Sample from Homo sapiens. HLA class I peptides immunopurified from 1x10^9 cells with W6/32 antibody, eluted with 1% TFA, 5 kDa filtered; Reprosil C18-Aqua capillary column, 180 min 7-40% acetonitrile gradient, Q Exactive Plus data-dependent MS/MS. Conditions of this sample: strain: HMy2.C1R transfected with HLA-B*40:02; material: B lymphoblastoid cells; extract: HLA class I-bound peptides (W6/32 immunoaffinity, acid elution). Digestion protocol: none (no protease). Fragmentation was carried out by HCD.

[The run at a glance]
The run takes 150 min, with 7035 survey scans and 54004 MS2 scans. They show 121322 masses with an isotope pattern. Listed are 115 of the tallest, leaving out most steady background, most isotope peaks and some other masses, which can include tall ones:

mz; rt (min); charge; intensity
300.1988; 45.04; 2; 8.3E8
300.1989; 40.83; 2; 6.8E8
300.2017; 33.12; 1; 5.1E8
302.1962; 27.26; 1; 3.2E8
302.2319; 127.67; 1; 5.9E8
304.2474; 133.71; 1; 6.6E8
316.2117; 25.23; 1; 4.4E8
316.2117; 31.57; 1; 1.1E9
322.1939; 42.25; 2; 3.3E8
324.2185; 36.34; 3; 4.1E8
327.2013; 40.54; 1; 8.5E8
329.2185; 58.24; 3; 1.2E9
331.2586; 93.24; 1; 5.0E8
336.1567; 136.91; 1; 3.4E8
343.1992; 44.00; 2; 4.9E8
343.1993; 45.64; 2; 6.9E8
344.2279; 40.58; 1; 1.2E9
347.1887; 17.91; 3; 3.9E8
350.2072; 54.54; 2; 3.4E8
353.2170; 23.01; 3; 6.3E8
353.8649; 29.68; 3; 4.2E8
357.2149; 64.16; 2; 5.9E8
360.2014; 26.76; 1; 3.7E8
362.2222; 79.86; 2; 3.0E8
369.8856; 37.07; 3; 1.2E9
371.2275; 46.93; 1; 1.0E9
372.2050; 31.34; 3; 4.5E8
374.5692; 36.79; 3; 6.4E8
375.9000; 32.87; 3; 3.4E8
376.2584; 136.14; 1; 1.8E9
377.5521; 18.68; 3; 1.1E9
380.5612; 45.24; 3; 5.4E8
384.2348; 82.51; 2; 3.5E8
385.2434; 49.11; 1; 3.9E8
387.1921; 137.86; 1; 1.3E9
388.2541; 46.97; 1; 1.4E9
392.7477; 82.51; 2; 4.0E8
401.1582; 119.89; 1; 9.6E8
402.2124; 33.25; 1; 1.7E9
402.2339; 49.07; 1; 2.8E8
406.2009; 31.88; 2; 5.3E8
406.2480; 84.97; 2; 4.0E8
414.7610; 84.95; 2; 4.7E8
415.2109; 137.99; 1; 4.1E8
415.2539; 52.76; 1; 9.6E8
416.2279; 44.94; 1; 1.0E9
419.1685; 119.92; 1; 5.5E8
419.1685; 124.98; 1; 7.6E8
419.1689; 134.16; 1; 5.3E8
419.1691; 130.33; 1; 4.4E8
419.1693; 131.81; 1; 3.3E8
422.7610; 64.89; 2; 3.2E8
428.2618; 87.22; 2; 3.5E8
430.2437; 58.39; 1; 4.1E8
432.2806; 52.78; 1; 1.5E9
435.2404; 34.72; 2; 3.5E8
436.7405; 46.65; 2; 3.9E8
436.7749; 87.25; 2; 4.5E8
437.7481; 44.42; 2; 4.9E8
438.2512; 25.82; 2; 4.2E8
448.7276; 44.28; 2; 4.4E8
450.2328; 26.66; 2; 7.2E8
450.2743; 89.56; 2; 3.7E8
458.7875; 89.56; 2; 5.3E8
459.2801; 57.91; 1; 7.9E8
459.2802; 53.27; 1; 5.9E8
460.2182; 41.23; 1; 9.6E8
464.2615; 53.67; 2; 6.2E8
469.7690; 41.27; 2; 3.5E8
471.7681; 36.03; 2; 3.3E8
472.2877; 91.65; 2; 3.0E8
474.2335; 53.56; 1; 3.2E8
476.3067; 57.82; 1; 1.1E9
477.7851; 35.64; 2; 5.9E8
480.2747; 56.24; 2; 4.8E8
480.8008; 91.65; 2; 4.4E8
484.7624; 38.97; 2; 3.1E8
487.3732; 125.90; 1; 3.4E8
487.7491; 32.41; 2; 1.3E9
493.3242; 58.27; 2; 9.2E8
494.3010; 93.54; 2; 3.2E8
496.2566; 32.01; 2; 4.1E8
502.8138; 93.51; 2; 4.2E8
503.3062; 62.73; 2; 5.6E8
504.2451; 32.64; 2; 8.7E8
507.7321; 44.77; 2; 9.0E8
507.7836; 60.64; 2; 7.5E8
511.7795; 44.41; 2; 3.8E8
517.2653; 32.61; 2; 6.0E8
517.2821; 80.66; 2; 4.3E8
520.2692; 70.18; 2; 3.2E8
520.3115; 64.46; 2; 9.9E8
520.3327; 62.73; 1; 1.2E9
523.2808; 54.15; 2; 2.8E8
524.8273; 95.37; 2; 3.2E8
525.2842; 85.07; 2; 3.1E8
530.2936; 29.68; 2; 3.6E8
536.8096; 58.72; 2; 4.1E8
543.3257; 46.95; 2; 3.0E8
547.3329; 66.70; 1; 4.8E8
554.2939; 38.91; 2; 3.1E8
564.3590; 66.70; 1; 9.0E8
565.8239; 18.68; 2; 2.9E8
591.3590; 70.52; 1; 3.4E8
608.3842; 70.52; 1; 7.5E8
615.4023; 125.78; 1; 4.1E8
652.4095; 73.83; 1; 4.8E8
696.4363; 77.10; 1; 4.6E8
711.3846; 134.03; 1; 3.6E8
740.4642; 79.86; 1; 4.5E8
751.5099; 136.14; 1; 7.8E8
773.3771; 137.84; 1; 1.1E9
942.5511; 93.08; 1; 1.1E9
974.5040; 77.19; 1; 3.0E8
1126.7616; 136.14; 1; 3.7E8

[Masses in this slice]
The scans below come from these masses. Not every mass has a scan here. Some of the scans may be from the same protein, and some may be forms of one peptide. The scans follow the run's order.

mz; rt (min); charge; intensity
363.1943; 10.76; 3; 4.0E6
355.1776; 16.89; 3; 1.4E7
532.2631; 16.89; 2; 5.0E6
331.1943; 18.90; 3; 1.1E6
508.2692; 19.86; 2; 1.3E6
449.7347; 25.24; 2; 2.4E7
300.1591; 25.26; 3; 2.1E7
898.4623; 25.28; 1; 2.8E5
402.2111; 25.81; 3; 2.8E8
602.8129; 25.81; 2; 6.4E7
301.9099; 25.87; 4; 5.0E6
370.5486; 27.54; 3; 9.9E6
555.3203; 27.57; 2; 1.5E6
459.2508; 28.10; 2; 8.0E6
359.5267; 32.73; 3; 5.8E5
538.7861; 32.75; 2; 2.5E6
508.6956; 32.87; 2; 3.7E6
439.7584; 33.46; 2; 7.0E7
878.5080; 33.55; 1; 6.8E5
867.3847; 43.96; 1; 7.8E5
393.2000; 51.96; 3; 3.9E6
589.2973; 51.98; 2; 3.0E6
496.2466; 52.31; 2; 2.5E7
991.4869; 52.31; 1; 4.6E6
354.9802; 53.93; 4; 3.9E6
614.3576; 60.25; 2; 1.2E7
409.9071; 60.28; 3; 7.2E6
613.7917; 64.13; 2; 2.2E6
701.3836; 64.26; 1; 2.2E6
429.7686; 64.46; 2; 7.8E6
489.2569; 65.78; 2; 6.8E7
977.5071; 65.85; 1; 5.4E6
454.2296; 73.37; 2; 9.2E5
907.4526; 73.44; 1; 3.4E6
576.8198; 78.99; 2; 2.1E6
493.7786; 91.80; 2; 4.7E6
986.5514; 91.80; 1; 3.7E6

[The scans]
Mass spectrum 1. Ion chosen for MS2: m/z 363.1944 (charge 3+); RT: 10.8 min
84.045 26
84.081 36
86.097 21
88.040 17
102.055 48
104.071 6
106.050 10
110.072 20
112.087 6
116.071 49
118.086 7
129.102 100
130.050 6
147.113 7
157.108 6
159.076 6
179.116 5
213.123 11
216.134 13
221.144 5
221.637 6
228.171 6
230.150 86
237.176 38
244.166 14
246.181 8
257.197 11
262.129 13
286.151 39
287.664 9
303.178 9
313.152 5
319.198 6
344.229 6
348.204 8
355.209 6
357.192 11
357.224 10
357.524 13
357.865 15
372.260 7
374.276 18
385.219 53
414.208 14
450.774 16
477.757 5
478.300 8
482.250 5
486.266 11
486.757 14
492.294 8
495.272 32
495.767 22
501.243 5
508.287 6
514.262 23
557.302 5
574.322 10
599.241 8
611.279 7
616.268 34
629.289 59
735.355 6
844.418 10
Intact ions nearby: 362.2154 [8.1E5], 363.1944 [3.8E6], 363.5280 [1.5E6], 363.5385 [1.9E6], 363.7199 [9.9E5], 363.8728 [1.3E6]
Ion assignments: 84.045 [immonium E-H2O], 84.081 [immonium K-NH3], 88.040 [immonium D], 102.055 [immonium E], 112.087 [immonium R-NH3], 116.071 [y1+], 221.144 [y4-H2O++], 221.637 [y4-NH3++], 230.150 [y4++], 244.166 [y2+], 286.151 [b2+], 287.664 [y5++], 344.229 [int SKK], 357.192 [parent-H2O+++], 357.224 [a3+], 357.524 [parent-NH3+++], 372.260 [y3+], 385.219 [b3+], 477.757 [b8-H2O++], 486.266 [a4+], 486.757 [b8++], 514.262 [b4+], 574.322 [y5+], 611.279 [b5-H2O+], 629.289 [b5+], 844.418 [b7+]
Candidate: REVEDSKKP (confidence 90%)
From: Cytohesin-1 (CYTH1, Q15438)
Probably co-isolated: REQSDVKKV (3+, m/z 363.54): 118.086 [y1+], 246.181 [y2+], 374.276 [y3+], 414.208 [b3+], 501.243 [b4+], 616.268 [b5+]

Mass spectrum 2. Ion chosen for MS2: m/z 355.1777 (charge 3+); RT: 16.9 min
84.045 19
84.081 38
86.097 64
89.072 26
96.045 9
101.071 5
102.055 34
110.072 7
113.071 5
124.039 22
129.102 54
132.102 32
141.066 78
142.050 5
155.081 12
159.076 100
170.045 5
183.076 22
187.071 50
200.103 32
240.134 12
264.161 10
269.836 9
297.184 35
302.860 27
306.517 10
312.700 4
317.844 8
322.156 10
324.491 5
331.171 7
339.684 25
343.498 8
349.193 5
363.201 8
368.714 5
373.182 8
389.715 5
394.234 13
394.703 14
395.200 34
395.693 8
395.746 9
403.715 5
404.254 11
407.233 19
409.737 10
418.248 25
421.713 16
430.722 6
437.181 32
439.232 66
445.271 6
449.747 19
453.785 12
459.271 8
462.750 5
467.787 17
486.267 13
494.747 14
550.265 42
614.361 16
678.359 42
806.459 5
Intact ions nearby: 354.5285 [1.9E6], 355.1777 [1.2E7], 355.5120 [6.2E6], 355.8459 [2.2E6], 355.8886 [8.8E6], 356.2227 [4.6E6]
Ion assignments: 84.045 [immonium E-H2O], 84.081 [immonium K-NH3], 86.097 [immonium L/I], 101.071 [immonium Q], 102.055 [immonium E], 159.076 [a2+], 187.071 [b2+], 200.103 [int AQ], 322.156 [y2+], 331.171 [y5-NH3++], 339.684 [y5++], 373.182 [y3-CH4SO+], 395.200 [y6-NH3++], 403.715 [y6++], 407.233 [y7-CH4SO++], 430.722 [y7-NH3++], 437.181 [y3+], 439.232 [y7++], 486.267 [y4-CH4SO+], 494.747 [y8-H2O++], 550.265 [y4+], 614.361 [y5-CH4SO+], 678.359 [y5+]
Candidate: GEAQKIDRM[+15.9949] (confidence 99%)
From: Cytohesin-1 (CYTH1, Q15438) (or a close relative)

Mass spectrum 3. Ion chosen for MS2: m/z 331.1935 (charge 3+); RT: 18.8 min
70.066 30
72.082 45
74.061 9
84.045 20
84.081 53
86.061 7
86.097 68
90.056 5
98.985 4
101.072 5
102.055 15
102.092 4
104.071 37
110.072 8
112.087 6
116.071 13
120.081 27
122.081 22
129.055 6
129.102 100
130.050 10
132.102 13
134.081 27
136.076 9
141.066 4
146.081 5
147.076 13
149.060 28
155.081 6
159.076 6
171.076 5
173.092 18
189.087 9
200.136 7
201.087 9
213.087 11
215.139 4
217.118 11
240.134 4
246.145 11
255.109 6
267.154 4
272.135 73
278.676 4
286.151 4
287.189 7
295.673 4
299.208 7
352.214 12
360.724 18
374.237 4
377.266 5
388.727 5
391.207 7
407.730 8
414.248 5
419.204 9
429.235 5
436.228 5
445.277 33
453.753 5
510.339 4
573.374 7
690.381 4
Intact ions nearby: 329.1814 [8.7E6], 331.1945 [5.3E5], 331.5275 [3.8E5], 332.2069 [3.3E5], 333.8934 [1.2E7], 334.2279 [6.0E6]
Ion assignments: 72.082 [immonium V], 84.045 [immonium Q-NH3], 84.081 [immonium K-NH3], 101.072 [immonium Q], 112.087 [immonium R-NH3], 120.081 [immonium F], 130.050 [y1-NH3+], 147.076 [y1+], 246.145 [y2+], 255.109 [b2-NH3+], 272.135 [b2+], 278.676 [y5-NH3++], 287.189 [y5++], 299.208 [int AKV], 352.214 [y6-NH3++], 360.724 [y6++], 374.237 [y3+], 391.207 [a3+], 414.248 [b7-H2O++], 419.204 [b3+], 445.277 [y4+], 573.374 [y5+]
Candidate: RDFKAKVQ (confidence 99%)
From: E3 ubiquitin-protein ligase Itchy homolog (ITCH, Q96J02)

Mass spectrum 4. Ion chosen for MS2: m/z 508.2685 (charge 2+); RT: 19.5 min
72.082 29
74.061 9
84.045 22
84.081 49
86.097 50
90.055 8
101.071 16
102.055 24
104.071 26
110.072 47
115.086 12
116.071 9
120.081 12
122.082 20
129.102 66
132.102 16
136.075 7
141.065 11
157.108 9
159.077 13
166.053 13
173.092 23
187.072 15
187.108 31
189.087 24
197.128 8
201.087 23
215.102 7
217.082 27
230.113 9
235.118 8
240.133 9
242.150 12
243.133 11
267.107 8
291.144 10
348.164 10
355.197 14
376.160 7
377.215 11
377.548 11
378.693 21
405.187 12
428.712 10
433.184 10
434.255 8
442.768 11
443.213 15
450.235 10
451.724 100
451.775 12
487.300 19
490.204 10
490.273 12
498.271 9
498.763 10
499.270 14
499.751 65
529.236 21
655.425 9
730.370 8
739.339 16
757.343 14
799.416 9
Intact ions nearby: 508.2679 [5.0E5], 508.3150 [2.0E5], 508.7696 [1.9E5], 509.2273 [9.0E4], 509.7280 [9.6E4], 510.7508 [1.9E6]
Ion assignments: 84.045 [immonium E-H2O], 86.097 [immonium L/I], 101.071 [immonium Q], 102.055 [immonium E], 132.102 [y1+], 242.150 [y2-H2O+], 243.133 [y2-NH3+], 378.693 [b6++], 487.300 [y4+], 499.751 [parent-NH3++], 529.236 [b4+]
Candidate: RENEARQL (confidence 95%)
From: Coiled-coil domain-containing protein 174 (CCDC174, Q6PII3)

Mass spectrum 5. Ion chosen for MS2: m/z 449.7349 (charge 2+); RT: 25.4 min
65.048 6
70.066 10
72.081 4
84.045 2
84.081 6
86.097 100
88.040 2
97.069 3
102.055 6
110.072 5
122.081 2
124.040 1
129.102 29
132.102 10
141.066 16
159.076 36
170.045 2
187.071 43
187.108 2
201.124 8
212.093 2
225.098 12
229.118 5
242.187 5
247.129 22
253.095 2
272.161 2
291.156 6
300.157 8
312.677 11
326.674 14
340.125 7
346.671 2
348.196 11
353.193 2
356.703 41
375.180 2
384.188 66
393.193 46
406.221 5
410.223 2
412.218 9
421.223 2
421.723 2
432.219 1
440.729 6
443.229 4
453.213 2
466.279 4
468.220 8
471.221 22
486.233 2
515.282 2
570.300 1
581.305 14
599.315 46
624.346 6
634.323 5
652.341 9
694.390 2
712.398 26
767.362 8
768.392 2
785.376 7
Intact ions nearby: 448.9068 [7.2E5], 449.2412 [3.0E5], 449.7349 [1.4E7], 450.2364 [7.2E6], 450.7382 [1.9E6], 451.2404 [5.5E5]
Ion assignments: 84.045 [immonium E-H2O], 84.081 [immonium K-NH3], 86.097 [immonium L/I], 88.040 [immonium D], 102.055 [immonium E], 110.072 [immonium H], 132.102 [y1+], 159.076 [a2+], 187.071 [b2+], 225.098 [int SH], 229.118 [y2-H2O+], 242.187 [int IK], 247.129 [y2+], 253.095 [int HD], 272.161 [a3+], 291.156 [y5-H2O++], 300.157 [b3+], 326.674 [b6++], 340.125 [int SHD], 353.193 [int KSH], 356.703 [y6++], 375.180 [b7-H2O++], 384.188 [y3+], 412.218 [y7-H2O++], 421.223 [y7++], 421.723 [y7++ iso1], 440.729 [parent-H2O++], 453.213 [y4-H2O+], 466.279 [int IKSH], 468.220 [int KSHD], 471.221 [y4+], 515.282 [b5+], 581.305 [y5-H2O+], 599.315 [y5+], 624.346 [a6+], 652.341 [b6+], 694.390 [y6-H2O+], 712.398 [y6+], 767.362 [b7+]
Candidate: GEIKSHDL (confidence 99%)
From: E3 ubiquitin-protein ligase Itchy homolog (ITCH, Q96J02)

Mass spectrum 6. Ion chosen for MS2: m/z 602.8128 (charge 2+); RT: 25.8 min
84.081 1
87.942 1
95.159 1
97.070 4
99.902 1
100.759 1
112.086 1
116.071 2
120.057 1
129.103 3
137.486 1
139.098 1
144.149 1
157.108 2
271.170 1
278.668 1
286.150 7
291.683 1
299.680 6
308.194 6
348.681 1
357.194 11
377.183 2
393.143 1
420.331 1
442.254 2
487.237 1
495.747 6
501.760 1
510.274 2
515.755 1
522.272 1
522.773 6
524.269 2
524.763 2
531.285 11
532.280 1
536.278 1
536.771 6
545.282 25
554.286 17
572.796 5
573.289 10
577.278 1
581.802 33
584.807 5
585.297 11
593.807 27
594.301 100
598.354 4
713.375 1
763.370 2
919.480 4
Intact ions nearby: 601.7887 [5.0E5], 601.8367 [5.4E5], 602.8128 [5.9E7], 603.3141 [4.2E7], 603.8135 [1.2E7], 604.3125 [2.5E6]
Ion assignments: 112.086 [immonium R-NH3], 116.071 [y1+], 286.150 [b2+], 299.680 [b4++], 348.681 [b5-NH3++], 357.194 [b5++], 377.183 [int NYV], 393.143 [int DNY], 442.254 [b3+], 487.237 [b7-NH3++], 495.747 [b7++], 515.755 [y8-H2O++], 524.763 [y8++], 536.278 [b8-H2O++], 536.771 [b8-NH3++], 545.282 [b8++], 593.807 [parent-H2O++], 594.301 [parent-NH3++], 598.354 [b4+], 713.375 [b5+], 763.370 [y6+], 919.480 [y7+]
Candidate: RERRDNYVP (confidence 99%)
From: Small ribosomal subunit protein eS17 (RPS17, P08708)

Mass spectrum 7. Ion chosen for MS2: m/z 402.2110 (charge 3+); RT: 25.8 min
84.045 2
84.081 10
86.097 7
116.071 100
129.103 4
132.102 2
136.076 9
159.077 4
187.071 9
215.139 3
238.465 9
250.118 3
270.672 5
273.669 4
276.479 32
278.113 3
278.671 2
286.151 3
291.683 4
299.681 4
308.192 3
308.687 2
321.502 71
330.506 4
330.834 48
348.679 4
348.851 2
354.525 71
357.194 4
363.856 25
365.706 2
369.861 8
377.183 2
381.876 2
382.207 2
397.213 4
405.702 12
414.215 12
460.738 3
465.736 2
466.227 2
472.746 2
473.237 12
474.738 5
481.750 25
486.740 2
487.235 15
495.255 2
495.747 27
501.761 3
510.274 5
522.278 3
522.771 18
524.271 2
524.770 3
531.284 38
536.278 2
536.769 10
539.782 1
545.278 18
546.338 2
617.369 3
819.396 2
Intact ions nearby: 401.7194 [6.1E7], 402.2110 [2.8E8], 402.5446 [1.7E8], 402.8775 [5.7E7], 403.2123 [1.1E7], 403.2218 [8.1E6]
Same neutral mass as scan 6, at another charge and at about the same time. The peaks in common include that scan's b2+, b4++, b5++, b7++, b8++ and y1+.
Ion assignments: 84.045 [immonium E-H2O], 116.071 [y1+], 136.076 [immonium Y], 215.139 [y2+], 286.151 [b2+], 299.681 [b4++], 348.679 [b5-NH3++], 357.194 [b5++], 377.183 [int NYV], 405.702 [b6-NH3++], 414.215 [b6++], 486.740 [b7-H2O++], 487.235 [b7-NH3++], 495.747 [b7++], 536.278 [b8-H2O++], 536.769 [b8-NH3++], 545.278 [b8++]
Candidate: RERRDNYVP (confidence 99%)
From: Small ribosomal subunit protein eS17 (RPS17, P08708)

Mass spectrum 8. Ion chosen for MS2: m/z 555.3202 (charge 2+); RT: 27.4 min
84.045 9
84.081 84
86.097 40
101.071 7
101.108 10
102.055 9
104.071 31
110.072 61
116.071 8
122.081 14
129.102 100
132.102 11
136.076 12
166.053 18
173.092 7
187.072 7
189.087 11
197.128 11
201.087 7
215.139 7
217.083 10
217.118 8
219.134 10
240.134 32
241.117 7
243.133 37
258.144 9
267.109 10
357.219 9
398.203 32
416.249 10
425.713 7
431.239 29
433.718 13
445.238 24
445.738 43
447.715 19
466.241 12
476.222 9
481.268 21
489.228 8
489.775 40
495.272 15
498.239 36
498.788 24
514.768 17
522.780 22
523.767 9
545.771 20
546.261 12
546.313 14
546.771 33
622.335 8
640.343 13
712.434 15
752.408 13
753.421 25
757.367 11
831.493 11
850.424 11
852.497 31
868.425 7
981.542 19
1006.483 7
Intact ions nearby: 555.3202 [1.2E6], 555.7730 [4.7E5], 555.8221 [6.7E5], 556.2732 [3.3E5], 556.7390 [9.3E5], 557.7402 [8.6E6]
Ion assignments: 84.045 [immonium E-H2O], 84.081 [immonium K-NH3], 86.097 [immonium L/I], 101.108 [a1+], 102.055 [immonium E], 110.072 [immonium H], 132.102 [y1+], 240.134 [b2-H2O+], 241.117 [b2-NH3+], 243.133 [y2-H2O+], 258.144 [b2+], 357.219 [b3+], 398.203 [y3+], 416.249 [b7-H2O++], 481.268 [b8-NH3++], 489.775 [b8++], 546.313 [parent-H2O++], 622.335 [y5-H2O+], 640.343 [y5+], 712.434 [b6+], 753.421 [y6+], 831.493 [b7-H2O+], 852.497 [y7+], 981.542 [y8+]
Candidate: KEVLNKHEL (confidence 99%)
From: Sorting nexin-29 (SNX29, Q8TEQ0)

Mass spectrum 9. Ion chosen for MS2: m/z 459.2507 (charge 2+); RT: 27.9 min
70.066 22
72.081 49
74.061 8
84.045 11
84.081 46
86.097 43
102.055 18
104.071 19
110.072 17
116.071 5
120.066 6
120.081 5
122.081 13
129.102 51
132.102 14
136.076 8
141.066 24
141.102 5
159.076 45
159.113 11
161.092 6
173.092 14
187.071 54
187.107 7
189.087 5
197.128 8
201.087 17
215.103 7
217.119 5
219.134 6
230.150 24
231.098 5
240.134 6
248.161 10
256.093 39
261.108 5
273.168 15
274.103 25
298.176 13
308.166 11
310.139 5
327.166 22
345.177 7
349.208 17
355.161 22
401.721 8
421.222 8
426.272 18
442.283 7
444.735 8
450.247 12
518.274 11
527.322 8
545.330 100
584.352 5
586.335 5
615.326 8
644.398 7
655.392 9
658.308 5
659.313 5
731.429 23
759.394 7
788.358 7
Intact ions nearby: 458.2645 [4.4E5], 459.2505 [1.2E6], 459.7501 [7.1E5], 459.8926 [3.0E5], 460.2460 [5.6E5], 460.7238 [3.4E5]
Ion assignments: 70.066 [immonium P], 72.081 [immonium V], 74.061 [immonium T], 84.045 [immonium E-H2O], 84.081 [immonium K-NH3], 102.055 [y1-H2O+], 120.066 [y1+], 159.076 [a2+], 159.113 [int SV-CO], 187.071 [b2+], 187.107 [int SV], 197.128 [int VP], 230.150 [y2-H2O+], 248.161 [y2+], 256.093 [b3-H2O+], 273.168 [y5++], 274.103 [b3+], 298.176 [int PVT], 349.208 [y3+], 355.161 [b4-H2O+], 426.272 [int PVTK], 450.247 [parent-H2O++], 527.322 [y5-H2O+], 545.330 [y5+], 644.398 [y6+], 731.429 [y7+]
Candidate: GESVPVTKT (confidence 99%)
From: Polyamine-transporting ATPase 13A3 (ATP13A3, Q9H7F0)

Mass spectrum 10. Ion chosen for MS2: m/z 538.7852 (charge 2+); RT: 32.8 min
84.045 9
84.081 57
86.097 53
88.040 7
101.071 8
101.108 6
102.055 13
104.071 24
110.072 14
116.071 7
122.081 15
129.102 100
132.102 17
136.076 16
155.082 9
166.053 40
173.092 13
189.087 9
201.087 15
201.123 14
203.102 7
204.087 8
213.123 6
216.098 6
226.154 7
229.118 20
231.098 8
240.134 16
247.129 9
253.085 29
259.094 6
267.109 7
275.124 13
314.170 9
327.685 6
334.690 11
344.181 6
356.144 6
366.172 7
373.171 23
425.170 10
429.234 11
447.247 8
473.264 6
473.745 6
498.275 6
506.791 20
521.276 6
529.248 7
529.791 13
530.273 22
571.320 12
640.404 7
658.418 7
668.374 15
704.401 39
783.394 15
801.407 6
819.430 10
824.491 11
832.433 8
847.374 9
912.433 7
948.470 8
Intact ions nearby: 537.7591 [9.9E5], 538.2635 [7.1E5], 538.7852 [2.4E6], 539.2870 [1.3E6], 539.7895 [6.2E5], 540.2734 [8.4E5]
Ion assignments: 84.045 [immonium E-H2O], 84.081 [immonium K-NH3], 86.097 [immonium L/I], 88.040 [immonium D], 101.108 [a1+], 102.055 [immonium E], 166.053 [y1+], 189.087 [y2-CH4SO+], 240.134 [b2-H2O+], 253.085 [y2+], 356.144 [b3-NH3+], 366.172 [y3+], 373.171 [b3+], 506.791 [parent-CH4SO++], 530.273 [parent-NH3++], 640.404 [y6-CH4SO+], 704.401 [y6+], 819.430 [y7+], 824.491 [b7+], 948.470 [y8+]
Candidate: KEDPKLLSM[+15.9949] (confidence 99%)
From: Proteasome adapter and scaffold protein ECM29 (ECPAS, Q5VYK3)

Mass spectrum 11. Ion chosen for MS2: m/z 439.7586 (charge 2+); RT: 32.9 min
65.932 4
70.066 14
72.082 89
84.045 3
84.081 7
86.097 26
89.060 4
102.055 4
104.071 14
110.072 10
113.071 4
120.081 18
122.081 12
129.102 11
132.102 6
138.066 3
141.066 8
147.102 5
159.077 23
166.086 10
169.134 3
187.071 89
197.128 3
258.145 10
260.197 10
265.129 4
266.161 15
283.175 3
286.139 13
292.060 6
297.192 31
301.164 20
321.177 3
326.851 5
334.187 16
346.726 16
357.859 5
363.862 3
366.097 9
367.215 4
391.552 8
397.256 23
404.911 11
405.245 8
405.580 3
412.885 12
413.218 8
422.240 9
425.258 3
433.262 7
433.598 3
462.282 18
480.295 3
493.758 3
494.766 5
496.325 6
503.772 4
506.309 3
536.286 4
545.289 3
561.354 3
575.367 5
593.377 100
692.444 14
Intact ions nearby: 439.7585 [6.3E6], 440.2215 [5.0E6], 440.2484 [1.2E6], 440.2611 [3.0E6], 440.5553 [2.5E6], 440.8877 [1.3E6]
Ion assignments: 70.066 [immonium P], 72.082 [immonium V], 84.045 [immonium E-H2O], 84.081 [immonium K-NH3], 86.097 [immonium L/I], 102.055 [immonium E], 110.072 [immonium H], 132.102 [y1+], 159.077 [a2+], 169.134 [int VP-CO], 187.071 [b2+], 197.128 [int VP], 258.145 [a3+], 260.197 [y2+], 266.161 [int HK], 286.139 [b3+], 297.192 [y5++], 334.187 [int PVH], 346.726 [y6++], 397.256 [y3+], 462.282 [int PVHK], 496.325 [y4+], 593.377 [y5+], 692.444 [y6+]
Candidate: GEVPVHKL (confidence 99%)
From: Protein lin-7 homolog A (LIN7A, O14910)

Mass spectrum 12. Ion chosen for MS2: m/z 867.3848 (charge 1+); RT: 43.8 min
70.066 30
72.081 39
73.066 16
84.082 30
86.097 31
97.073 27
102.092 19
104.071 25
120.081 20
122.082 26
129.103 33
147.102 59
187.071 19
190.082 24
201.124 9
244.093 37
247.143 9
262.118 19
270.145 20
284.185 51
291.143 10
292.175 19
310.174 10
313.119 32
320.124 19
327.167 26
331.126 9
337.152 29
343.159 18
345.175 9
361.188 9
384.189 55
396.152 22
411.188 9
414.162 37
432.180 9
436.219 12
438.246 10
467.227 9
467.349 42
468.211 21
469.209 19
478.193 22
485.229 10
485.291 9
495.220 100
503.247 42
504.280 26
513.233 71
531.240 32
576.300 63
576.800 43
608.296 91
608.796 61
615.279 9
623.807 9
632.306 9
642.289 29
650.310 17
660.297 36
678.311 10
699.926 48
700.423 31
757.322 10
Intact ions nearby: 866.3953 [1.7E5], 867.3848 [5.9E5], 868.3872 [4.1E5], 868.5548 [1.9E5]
Ion assignments: 72.081 [immonium V], 120.081 [immonium F], 187.071 [b2+], 190.082 [y2+], 244.093 [b3+], 313.119 [b4-H2O+], 331.126 [b4+], 337.152 [y3+], 345.175 [int GSTV], 361.188 [int VFN], 414.162 [b5-H2O+], 436.219 [y4+], 503.247 [a6+], 513.233 [b6-H2O+], 531.240 [b6+], 660.297 [b7-H2O+], 678.311 [b7+]
Candidate: GEGSTVFNG (confidence 99%)
From: ATP synthase F(0) complex subunit C3, mitochondrial (ATP5MC3, P48201)

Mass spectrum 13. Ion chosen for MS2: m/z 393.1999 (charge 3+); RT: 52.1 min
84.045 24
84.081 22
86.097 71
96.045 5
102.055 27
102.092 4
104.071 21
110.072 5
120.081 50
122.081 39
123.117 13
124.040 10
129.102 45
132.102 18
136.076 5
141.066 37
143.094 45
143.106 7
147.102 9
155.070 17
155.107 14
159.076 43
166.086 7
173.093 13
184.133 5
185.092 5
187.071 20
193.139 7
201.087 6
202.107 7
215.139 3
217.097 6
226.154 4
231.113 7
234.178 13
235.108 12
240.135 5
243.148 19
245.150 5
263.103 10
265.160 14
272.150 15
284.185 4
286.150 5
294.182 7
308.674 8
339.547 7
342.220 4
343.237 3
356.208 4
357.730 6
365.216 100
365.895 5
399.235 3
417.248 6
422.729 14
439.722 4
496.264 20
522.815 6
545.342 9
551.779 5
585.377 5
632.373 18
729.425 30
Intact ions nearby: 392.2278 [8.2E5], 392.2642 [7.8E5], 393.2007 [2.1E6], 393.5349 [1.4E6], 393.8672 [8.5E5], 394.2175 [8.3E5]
Ion assignments: 84.045 [immonium E-H2O], 84.081 [immonium K-NH3], 86.097 [immonium L/I], 102.055 [immonium E], 120.081 [immonium F], 132.102 [y1+], 159.076 [a2+], 185.092 [int PS], 187.071 [b2+], 235.108 [int FD-CO], 263.103 [int FD], 286.150 [int ER], 356.208 [y6-H2O++], 365.216 [y6++], 399.235 [y3-H2O+], 417.248 [y3+], 422.729 [y7++], 496.264 [y8++], 545.342 [y4+], 551.779 [y9-H2O++], 632.373 [y5+], 729.425 [y6+]
Candidate: GEFDPSKERL (confidence 99%)
From: Coiled-coil domain-containing protein 106 (CCDC106, Q9BWC9)

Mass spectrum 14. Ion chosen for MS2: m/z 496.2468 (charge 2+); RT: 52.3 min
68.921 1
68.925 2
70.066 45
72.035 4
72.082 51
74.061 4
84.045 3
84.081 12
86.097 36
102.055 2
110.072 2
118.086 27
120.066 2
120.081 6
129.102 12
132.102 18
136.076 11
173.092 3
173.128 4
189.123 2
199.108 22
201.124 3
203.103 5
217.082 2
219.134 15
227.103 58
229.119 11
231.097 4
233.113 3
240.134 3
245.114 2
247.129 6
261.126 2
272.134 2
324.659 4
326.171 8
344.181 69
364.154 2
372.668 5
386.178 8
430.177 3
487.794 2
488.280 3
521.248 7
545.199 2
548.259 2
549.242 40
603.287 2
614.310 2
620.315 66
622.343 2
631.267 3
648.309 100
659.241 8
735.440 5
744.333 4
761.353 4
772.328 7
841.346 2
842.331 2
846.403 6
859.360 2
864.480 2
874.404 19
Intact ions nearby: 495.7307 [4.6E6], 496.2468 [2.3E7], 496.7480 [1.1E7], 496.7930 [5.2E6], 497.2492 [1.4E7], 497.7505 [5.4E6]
Ion assignments: 70.066 [immonium P], 72.082 [immonium V], 84.045 [immonium E-H2O], 102.055 [immonium E], 118.086 [y1+], 136.076 [immonium Y], 199.108 [int PE-CO], 227.103 [int PE], 229.119 [y2-H2O+], 247.129 [y2+], 272.134 [b2+], 324.659 [b5++], 326.171 [y3-H2O+], 344.181 [y3+], 386.178 [b3+], 521.248 [a4+], 549.242 [b4+], 620.315 [a5+], 648.309 [b5+], 874.404 [b7+]
Candidate: RDNYVPEV (confidence 99%)
From: Small ribosomal subunit protein eS17 (RPS17, P08708)

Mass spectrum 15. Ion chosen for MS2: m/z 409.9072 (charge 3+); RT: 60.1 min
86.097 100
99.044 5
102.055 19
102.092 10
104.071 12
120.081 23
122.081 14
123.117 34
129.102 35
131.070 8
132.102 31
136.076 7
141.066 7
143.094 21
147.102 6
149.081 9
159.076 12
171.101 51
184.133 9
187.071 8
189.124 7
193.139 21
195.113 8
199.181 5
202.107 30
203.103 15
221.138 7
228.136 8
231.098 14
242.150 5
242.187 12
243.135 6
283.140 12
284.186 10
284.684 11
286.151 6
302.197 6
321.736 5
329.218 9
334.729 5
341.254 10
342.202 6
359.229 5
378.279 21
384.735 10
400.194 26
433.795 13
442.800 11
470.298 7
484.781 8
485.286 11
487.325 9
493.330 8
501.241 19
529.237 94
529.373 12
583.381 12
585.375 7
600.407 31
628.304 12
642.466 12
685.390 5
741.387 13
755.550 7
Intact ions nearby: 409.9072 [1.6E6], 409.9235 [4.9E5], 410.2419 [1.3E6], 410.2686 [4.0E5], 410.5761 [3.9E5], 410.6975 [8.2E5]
Ion assignments: 86.097 [immonium L/I], 102.055 [immonium E], 132.102 [y1+], 242.150 [y2-H2O+], 243.135 [y2-NH3+], 286.151 [b2+], 341.254 [int VLK], 342.202 [y3-NH3+], 359.229 [y3+], 400.194 [b3+], 470.298 [y4-NH3+], 484.781 [b8++], 487.325 [y4+], 501.241 [a4+], 529.237 [b4+], 583.381 [y5-NH3+], 600.407 [y5+], 628.304 [b5+], 741.387 [b6+]
Candidate: RENEVLKVQL (confidence 99%)
From: Sorting nexin-29 (SNX29, Q8TEQ0)

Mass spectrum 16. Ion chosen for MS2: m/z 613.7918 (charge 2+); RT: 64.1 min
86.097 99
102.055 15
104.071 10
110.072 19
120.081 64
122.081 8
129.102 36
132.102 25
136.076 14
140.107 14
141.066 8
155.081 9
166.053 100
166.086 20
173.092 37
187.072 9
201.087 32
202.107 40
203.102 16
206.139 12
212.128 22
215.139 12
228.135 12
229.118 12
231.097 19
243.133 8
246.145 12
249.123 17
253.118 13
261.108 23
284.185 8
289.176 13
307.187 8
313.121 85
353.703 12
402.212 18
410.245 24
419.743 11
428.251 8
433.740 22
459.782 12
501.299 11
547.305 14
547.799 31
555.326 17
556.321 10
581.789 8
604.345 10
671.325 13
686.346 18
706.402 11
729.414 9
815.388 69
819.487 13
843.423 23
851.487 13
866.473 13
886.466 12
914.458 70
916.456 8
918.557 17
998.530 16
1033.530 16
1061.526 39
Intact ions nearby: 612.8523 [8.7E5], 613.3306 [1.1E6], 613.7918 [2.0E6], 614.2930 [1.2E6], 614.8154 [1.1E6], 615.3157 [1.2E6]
Ion assignments: 86.097 [immonium L/I], 102.055 [immonium E], 120.081 [immonium F], 166.053 [y1+], 249.123 [y2-CH4SO+], 313.121 [y2+], 581.789 [parent-CH4SO++], 686.346 [b6+], 815.388 [b7+], 886.466 [a8+], 914.458 [b8+], 1033.530 [a9+], 1061.526 [b9+]
Candidate: SEREAIEVFM[+15.9949] (confidence 90%)
From: Guanylate-binding protein 2 (GBP2, P32456) (or a close relative)

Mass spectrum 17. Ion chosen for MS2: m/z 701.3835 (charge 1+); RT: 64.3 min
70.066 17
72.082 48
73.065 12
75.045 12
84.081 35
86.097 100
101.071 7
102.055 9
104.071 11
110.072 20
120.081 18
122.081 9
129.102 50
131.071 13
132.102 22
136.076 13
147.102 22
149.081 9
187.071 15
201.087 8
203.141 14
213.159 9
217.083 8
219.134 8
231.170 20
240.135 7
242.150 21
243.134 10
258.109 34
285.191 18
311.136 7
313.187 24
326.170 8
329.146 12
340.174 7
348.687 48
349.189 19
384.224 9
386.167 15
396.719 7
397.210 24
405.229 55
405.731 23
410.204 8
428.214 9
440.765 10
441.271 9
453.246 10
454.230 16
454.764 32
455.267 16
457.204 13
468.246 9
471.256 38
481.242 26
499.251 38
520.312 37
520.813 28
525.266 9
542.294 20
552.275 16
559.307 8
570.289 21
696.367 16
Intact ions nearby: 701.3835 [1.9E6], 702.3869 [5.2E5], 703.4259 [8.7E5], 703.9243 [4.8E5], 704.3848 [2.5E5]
Ion assignments: 86.097 [immonium L/I], 102.055 [immonium E], 132.102 [y1+], 187.071 [b2+], 203.141 [y2+], 242.150 [int AGL], 258.109 [b3+], 311.136 [b4-H2O+], 313.187 [int AAGL], 329.146 [b4+], 386.167 [b5+], 471.256 [a6+], 481.242 [b6-H2O+], 499.251 [b6+], 542.294 [a7+], 552.275 [b7-H2O+], 570.289 [b7+]
Candidate: GEAAGLAL (confidence 95%)
From: 26S proteasome non-ATPase regulatory subunit 1 (PSMD1, Q99460)

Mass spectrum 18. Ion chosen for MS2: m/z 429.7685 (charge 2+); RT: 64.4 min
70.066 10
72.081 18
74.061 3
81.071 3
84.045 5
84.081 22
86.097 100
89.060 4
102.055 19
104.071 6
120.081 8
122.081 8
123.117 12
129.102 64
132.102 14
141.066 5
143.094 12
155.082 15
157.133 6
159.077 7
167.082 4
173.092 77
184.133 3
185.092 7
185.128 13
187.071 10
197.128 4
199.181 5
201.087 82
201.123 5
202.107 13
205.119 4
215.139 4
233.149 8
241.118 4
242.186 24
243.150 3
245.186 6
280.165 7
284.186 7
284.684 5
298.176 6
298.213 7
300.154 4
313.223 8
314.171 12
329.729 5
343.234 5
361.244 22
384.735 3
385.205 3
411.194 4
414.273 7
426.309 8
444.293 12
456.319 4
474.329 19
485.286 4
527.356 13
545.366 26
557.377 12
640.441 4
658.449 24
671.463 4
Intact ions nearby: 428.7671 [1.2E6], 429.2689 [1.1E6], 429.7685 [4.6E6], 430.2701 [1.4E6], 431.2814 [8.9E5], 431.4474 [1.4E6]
Ion assignments: 74.061 [immonium T], 84.045 [immonium E-H2O], 84.081 [immonium K-NH3], 86.097 [immonium L/I], 102.055 [immonium E], 132.102 [y1+], 157.133 [int LA-CO], 173.092 [a2+], 185.128 [int LA], 201.087 [b2+], 215.139 [y2-H2O+], 233.149 [y2+], 242.186 [int LK], 298.213 [int LAL], 313.223 [int ALK], 314.171 [b3+], 329.729 [y6++], 343.234 [y3-H2O+], 361.244 [y3+], 385.205 [b4+], 414.273 [int ALKT], 426.309 [int LALK], 456.319 [y4-H2O+], 474.329 [y4+], 527.356 [y5-H2O+], 545.366 [y5+], 640.441 [y6-H2O+], 658.449 [y6+]
Candidate: AELALKTL (confidence 99%)
From: Proteasome adapter and scaffold protein ECM29 (ECPAS, Q5VYK3)

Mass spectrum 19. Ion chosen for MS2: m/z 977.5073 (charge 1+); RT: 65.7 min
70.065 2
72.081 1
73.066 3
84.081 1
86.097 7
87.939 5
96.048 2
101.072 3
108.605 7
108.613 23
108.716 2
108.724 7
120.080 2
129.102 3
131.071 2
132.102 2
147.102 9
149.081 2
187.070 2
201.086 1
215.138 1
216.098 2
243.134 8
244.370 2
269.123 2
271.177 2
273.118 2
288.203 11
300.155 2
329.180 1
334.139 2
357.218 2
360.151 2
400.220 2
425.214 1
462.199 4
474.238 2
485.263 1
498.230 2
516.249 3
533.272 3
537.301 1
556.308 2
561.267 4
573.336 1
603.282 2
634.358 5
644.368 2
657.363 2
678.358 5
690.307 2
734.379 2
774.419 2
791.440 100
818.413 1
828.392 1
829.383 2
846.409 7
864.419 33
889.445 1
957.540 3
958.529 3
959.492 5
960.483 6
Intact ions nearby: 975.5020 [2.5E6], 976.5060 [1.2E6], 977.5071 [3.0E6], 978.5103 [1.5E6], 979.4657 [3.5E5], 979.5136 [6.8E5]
Ion assignments: 72.081 [immonium V], 86.097 [immonium L/I], 120.080 [immonium F], 132.102 [y1+], 187.070 [b2+], 288.203 [y2+], 334.139 [b3+], 462.199 [b5+], 533.272 [a6+], 556.308 [y5-NH3+], 561.267 [b6+], 573.336 [y5+], 644.368 [y6+], 690.307 [b7+], 774.419 [y7-NH3+], 791.440 [y7+], 818.413 [a8+], 828.392 [b8-H2O+], 829.383 [b8-NH3+], 846.409 [b8+], 889.445 [y8-NH3+], 959.492 [parent-H2O+], 960.483 [parent-NH3+]
Candidate: ADFAGVERL (confidence 99%)
From: T-complex protein 1 subunit beta (CCT2, P78371)

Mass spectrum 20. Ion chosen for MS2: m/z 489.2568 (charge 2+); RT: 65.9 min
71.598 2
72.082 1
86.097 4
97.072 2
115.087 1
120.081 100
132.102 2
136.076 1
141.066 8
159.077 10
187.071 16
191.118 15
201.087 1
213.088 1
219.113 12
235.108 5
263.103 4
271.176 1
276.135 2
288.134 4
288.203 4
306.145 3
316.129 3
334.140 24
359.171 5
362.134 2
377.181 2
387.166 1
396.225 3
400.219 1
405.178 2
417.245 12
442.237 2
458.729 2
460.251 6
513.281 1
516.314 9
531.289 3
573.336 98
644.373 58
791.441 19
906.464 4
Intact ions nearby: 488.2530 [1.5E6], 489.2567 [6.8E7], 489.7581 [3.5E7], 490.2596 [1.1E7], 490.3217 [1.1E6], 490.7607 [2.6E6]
The same neutral mass as scan 19, in a different charge state and at about the same time. Recurring here: that scan's b2+, b3+, y1+, y2+, y5+, y6+ and y7+.
Ion assignments: 72.082 [immonium V], 86.097 [immonium L/I], 120.081 [immonium F], 132.102 [y1+], 159.077 [a2+], 187.071 [b2+], 191.118 [int FA-CO], 219.113 [int FA], 235.108 [int DF-CO], 263.103 [int DF], 271.176 [y2-NH3+], 276.135 [int FAG], 288.203 [y2+], 306.145 [a3+], 316.129 [b3-H2O+], 334.140 [b3+], 377.181 [a4+], 387.166 [b4-H2O+], 396.225 [y7++], 400.219 [y3-NH3+], 405.178 [b4+], 417.245 [y3+], 442.237 [int GVER], 516.314 [y4+], 573.336 [y5+], 644.373 [y6+], 791.441 [y7+], 906.464 [y8+]
Candidate: ADFAGVERL (confidence 99%)
From: T-complex protein 1 subunit beta (CCT2, P78371)

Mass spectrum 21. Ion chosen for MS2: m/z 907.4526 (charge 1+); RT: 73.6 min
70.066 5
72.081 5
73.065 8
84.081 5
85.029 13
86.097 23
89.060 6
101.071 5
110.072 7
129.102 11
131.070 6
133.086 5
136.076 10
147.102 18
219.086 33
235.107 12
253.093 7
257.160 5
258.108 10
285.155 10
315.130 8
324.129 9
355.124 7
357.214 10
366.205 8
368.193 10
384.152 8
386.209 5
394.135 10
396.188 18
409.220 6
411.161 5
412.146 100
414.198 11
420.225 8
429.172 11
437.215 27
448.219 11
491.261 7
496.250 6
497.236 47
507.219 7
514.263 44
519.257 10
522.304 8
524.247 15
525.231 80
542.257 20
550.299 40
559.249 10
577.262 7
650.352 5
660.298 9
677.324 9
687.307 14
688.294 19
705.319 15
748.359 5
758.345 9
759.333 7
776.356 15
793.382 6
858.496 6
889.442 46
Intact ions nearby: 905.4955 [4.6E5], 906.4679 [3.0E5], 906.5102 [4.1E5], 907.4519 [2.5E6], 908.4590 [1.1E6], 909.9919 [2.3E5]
Ion assignments: 86.097 [immonium L/I], 101.071 [a1+], 136.076 [immonium Y], 235.107 [int YA], 258.108 [b2+], 285.155 [int GGGL], 315.130 [b3+], 355.124 [b4-NH3+], 366.205 [y3+], 411.161 [b5-H2O+], 412.146 [b5-NH3+], 429.172 [b5+], 514.263 [a6+], 524.247 [b6-H2O+], 525.231 [b6-NH3+], 542.257 [b6+], 650.352 [y7+], 677.324 [a7+], 687.307 [b7-H2O+], 688.294 [b7-NH3+], 705.319 [b7+], 748.359 [a8+], 758.345 [b8-H2O+], 759.333 [b8-NH3+], 776.356 [b8+], 889.442 [parent-H2O+]
Candidate: QEGGGLYAL (confidence 99%)
From: 26S proteasome non-ATPase regulatory subunit 1 (PSMD1, Q99460)

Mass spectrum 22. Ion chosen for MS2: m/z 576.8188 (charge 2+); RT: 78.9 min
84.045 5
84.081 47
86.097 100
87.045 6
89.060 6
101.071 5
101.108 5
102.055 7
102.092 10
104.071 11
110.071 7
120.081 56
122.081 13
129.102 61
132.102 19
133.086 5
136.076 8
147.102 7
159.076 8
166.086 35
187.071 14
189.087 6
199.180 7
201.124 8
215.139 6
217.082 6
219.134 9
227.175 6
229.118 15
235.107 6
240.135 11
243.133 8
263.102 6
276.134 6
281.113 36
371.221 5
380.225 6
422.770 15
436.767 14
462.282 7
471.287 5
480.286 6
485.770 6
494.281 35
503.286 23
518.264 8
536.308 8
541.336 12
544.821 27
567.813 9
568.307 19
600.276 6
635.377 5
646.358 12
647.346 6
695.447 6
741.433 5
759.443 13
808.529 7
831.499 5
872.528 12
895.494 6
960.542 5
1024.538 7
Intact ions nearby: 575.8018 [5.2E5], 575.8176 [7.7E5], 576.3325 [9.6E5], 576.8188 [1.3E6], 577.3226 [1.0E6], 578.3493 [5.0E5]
Ion assignments: 84.045 [immonium E-H2O], 84.081 [immonium K-NH3], 86.097 [immonium L/I], 101.108 [a1+], 102.055 [immonium E], 120.081 [immonium F], 166.086 [y1+], 199.180 [int LL-CO], 201.124 [int LD-CO], 227.175 [int LL], 229.118 [int LD], 240.135 [b2-H2O+], 263.102 [y2-H2O+], 281.113 [y2+], 371.221 [b6-H2O++], 380.225 [b6++], 436.767 [b7++], 485.770 [b8-NH3++], 494.281 [b8++], 518.264 [b4+], 544.821 [parent-CH4SO++], 567.813 [parent-H2O++], 568.307 [parent-NH3++], 635.377 [y5+], 646.358 [b5+], 695.447 [b6-CH4SO+], 741.433 [b6-H2O+], 759.443 [b6+], 808.529 [b7-CH4SO+], 831.499 [y7-CH4SO+], 872.528 [b7+], 895.494 [y7+], 960.542 [y8-CH4SO+], 1024.538 [y8+]
Candidate: KEM[+15.9949]LKLLDF (confidence 99%)
From: Small ribosomal subunit protein eS17 (RPS17, P08708)

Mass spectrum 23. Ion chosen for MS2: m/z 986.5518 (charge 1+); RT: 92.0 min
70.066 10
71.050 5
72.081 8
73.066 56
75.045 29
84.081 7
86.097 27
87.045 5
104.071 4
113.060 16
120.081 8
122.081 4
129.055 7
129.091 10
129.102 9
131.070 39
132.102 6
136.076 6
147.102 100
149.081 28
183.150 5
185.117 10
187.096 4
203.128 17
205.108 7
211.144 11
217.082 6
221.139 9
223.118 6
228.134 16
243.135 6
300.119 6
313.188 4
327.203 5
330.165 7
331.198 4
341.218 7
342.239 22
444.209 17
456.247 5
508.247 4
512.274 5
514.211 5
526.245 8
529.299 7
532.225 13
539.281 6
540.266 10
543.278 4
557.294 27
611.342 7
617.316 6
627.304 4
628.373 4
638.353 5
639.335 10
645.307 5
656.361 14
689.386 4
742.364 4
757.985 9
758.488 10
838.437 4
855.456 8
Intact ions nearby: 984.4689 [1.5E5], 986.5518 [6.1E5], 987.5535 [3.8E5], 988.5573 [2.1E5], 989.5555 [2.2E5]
Ion assignments: 72.081 [immonium V], 86.097 [immonium L/I], 132.102 [y1+], 217.082 [b2+], 313.188 [y3-H2O+], 327.203 [int NLV], 330.165 [b3+], 331.198 [y3+], 341.218 [int LNL], 444.209 [b4+], 456.247 [int DLNL], 529.299 [a5+], 539.281 [b5-H2O+], 540.266 [b5-NH3+], 557.294 [b5+], 638.353 [b6-H2O+], 639.335 [b6-NH3+], 656.361 [b6+], 838.437 [b8-NH3+], 855.456 [b8+]
Candidate: TDLNLVQAL (confidence 90%)
From: Cytohesin-1 (CYTH1, Q15438) (or a close relative)

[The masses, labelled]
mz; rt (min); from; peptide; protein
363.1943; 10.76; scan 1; REVEDSKKP; CYTH1
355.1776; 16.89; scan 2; GEAQKIDRM[+15.9949]; CYTH1 (or a close relative)
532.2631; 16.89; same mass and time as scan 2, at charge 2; GEAQKIDRM[+15.9949]; CYTH1 (or a close relative)
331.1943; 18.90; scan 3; RDFKAKVQ; ITCH
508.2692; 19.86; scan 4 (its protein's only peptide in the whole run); RENEARQL; CCDC174 (rests on one peptide)
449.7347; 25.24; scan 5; GEIKSHDL; ITCH
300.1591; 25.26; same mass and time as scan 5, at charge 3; GEIKSHDL; ITCH
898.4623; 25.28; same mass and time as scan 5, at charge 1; GEIKSHDL; ITCH
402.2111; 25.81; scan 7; RERRDNYVP; RPS17
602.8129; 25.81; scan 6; RERRDNYVP; RPS17
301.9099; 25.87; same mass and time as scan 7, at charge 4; RERRDNYVP; RPS17
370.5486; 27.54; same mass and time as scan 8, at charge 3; KEVLNKHEL; SNX29
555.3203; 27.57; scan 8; KEVLNKHEL; SNX29
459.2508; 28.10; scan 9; GESVPVTKT; ATP13A3
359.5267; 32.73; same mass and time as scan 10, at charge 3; KEDPKLLSM[+15.9949]; ECPAS
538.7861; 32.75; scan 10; KEDPKLLSM[+15.9949]; ECPAS
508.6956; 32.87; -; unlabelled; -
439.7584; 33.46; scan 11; GEVPVHKL; LIN7A
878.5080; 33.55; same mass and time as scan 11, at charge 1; GEVPVHKL; LIN7A
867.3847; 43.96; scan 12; GEGSTVFNG; ATP5MC3
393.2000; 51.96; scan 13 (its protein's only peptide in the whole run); GEFDPSKERL; CCDC106 (rests on one peptide)
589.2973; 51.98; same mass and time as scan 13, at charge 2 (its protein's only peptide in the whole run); GEFDPSKERL; CCDC106 (rests on one peptide)
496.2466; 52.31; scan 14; RDNYVPEV; RPS17
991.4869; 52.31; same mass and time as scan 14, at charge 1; RDNYVPEV; RPS17
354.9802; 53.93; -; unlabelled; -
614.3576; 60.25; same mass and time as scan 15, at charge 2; RENEVLKVQL; SNX29
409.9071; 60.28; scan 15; RENEVLKVQL; SNX29
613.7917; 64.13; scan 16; SEREAIEVFM[+15.9949]; GBP2 (or a close relative)
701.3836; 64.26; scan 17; GEAAGLAL; PSMD1
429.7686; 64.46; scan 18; AELALKTL; ECPAS
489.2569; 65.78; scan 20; ADFAGVERL; CCT2
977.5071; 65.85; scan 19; ADFAGVERL; CCT2
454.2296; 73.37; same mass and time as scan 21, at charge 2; QEGGGLYAL; PSMD1
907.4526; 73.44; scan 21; QEGGGLYAL; PSMD1
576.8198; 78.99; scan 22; KEM[+15.9949]LKLLDF; RPS17
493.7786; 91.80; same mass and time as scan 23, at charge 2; TDLNLVQAL; CYTH1 (or a close relative)
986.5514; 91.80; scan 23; TDLNLVQAL; CYTH1 (or a close relative)

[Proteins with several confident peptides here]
- Scans 1, 2 and 23: 3 peptides of Cytohesin-1 (CYTH1, Q15438). These scans cover residues 137-145, 156-164 and 313-321 of its 398 residues. 2 of the peptides could also come from a close relative.
- Scans 3 and 5: 2 peptides of E3 ubiquitin-protein ligase Itchy homolog (ITCH, Q96J02). These scans cover residues 526-533 and 713-720 of its 903 residues.
- Scans 6, 7, 14 and 22: 3 peptides of Small ribosomal subunit protein eS17 (RPS17, P08708). These scans cover residues 78-88 and 103-111 of its 135 residues.
- Scans 8 and 15: 2 peptides of Sorting nexin-29 (SNX29, Q8TEQ0). These scans cover residues 91-99 and 532-541 of its 813 residues.
- Scans 10 and 18: 2 peptides of Proteasome adapter and scaffold protein ECM29 (ECPAS, Q5VYK3). These scans cover residues 410-418 and 1224-1231 of its 1845 residues.
- Scans 17 and 21: 2 peptides of 26S proteasome non-ATPase regulatory subunit 1 (PSMD1, Q99460). These scans cover residues 438-446 and 509-516 of its 953 residues.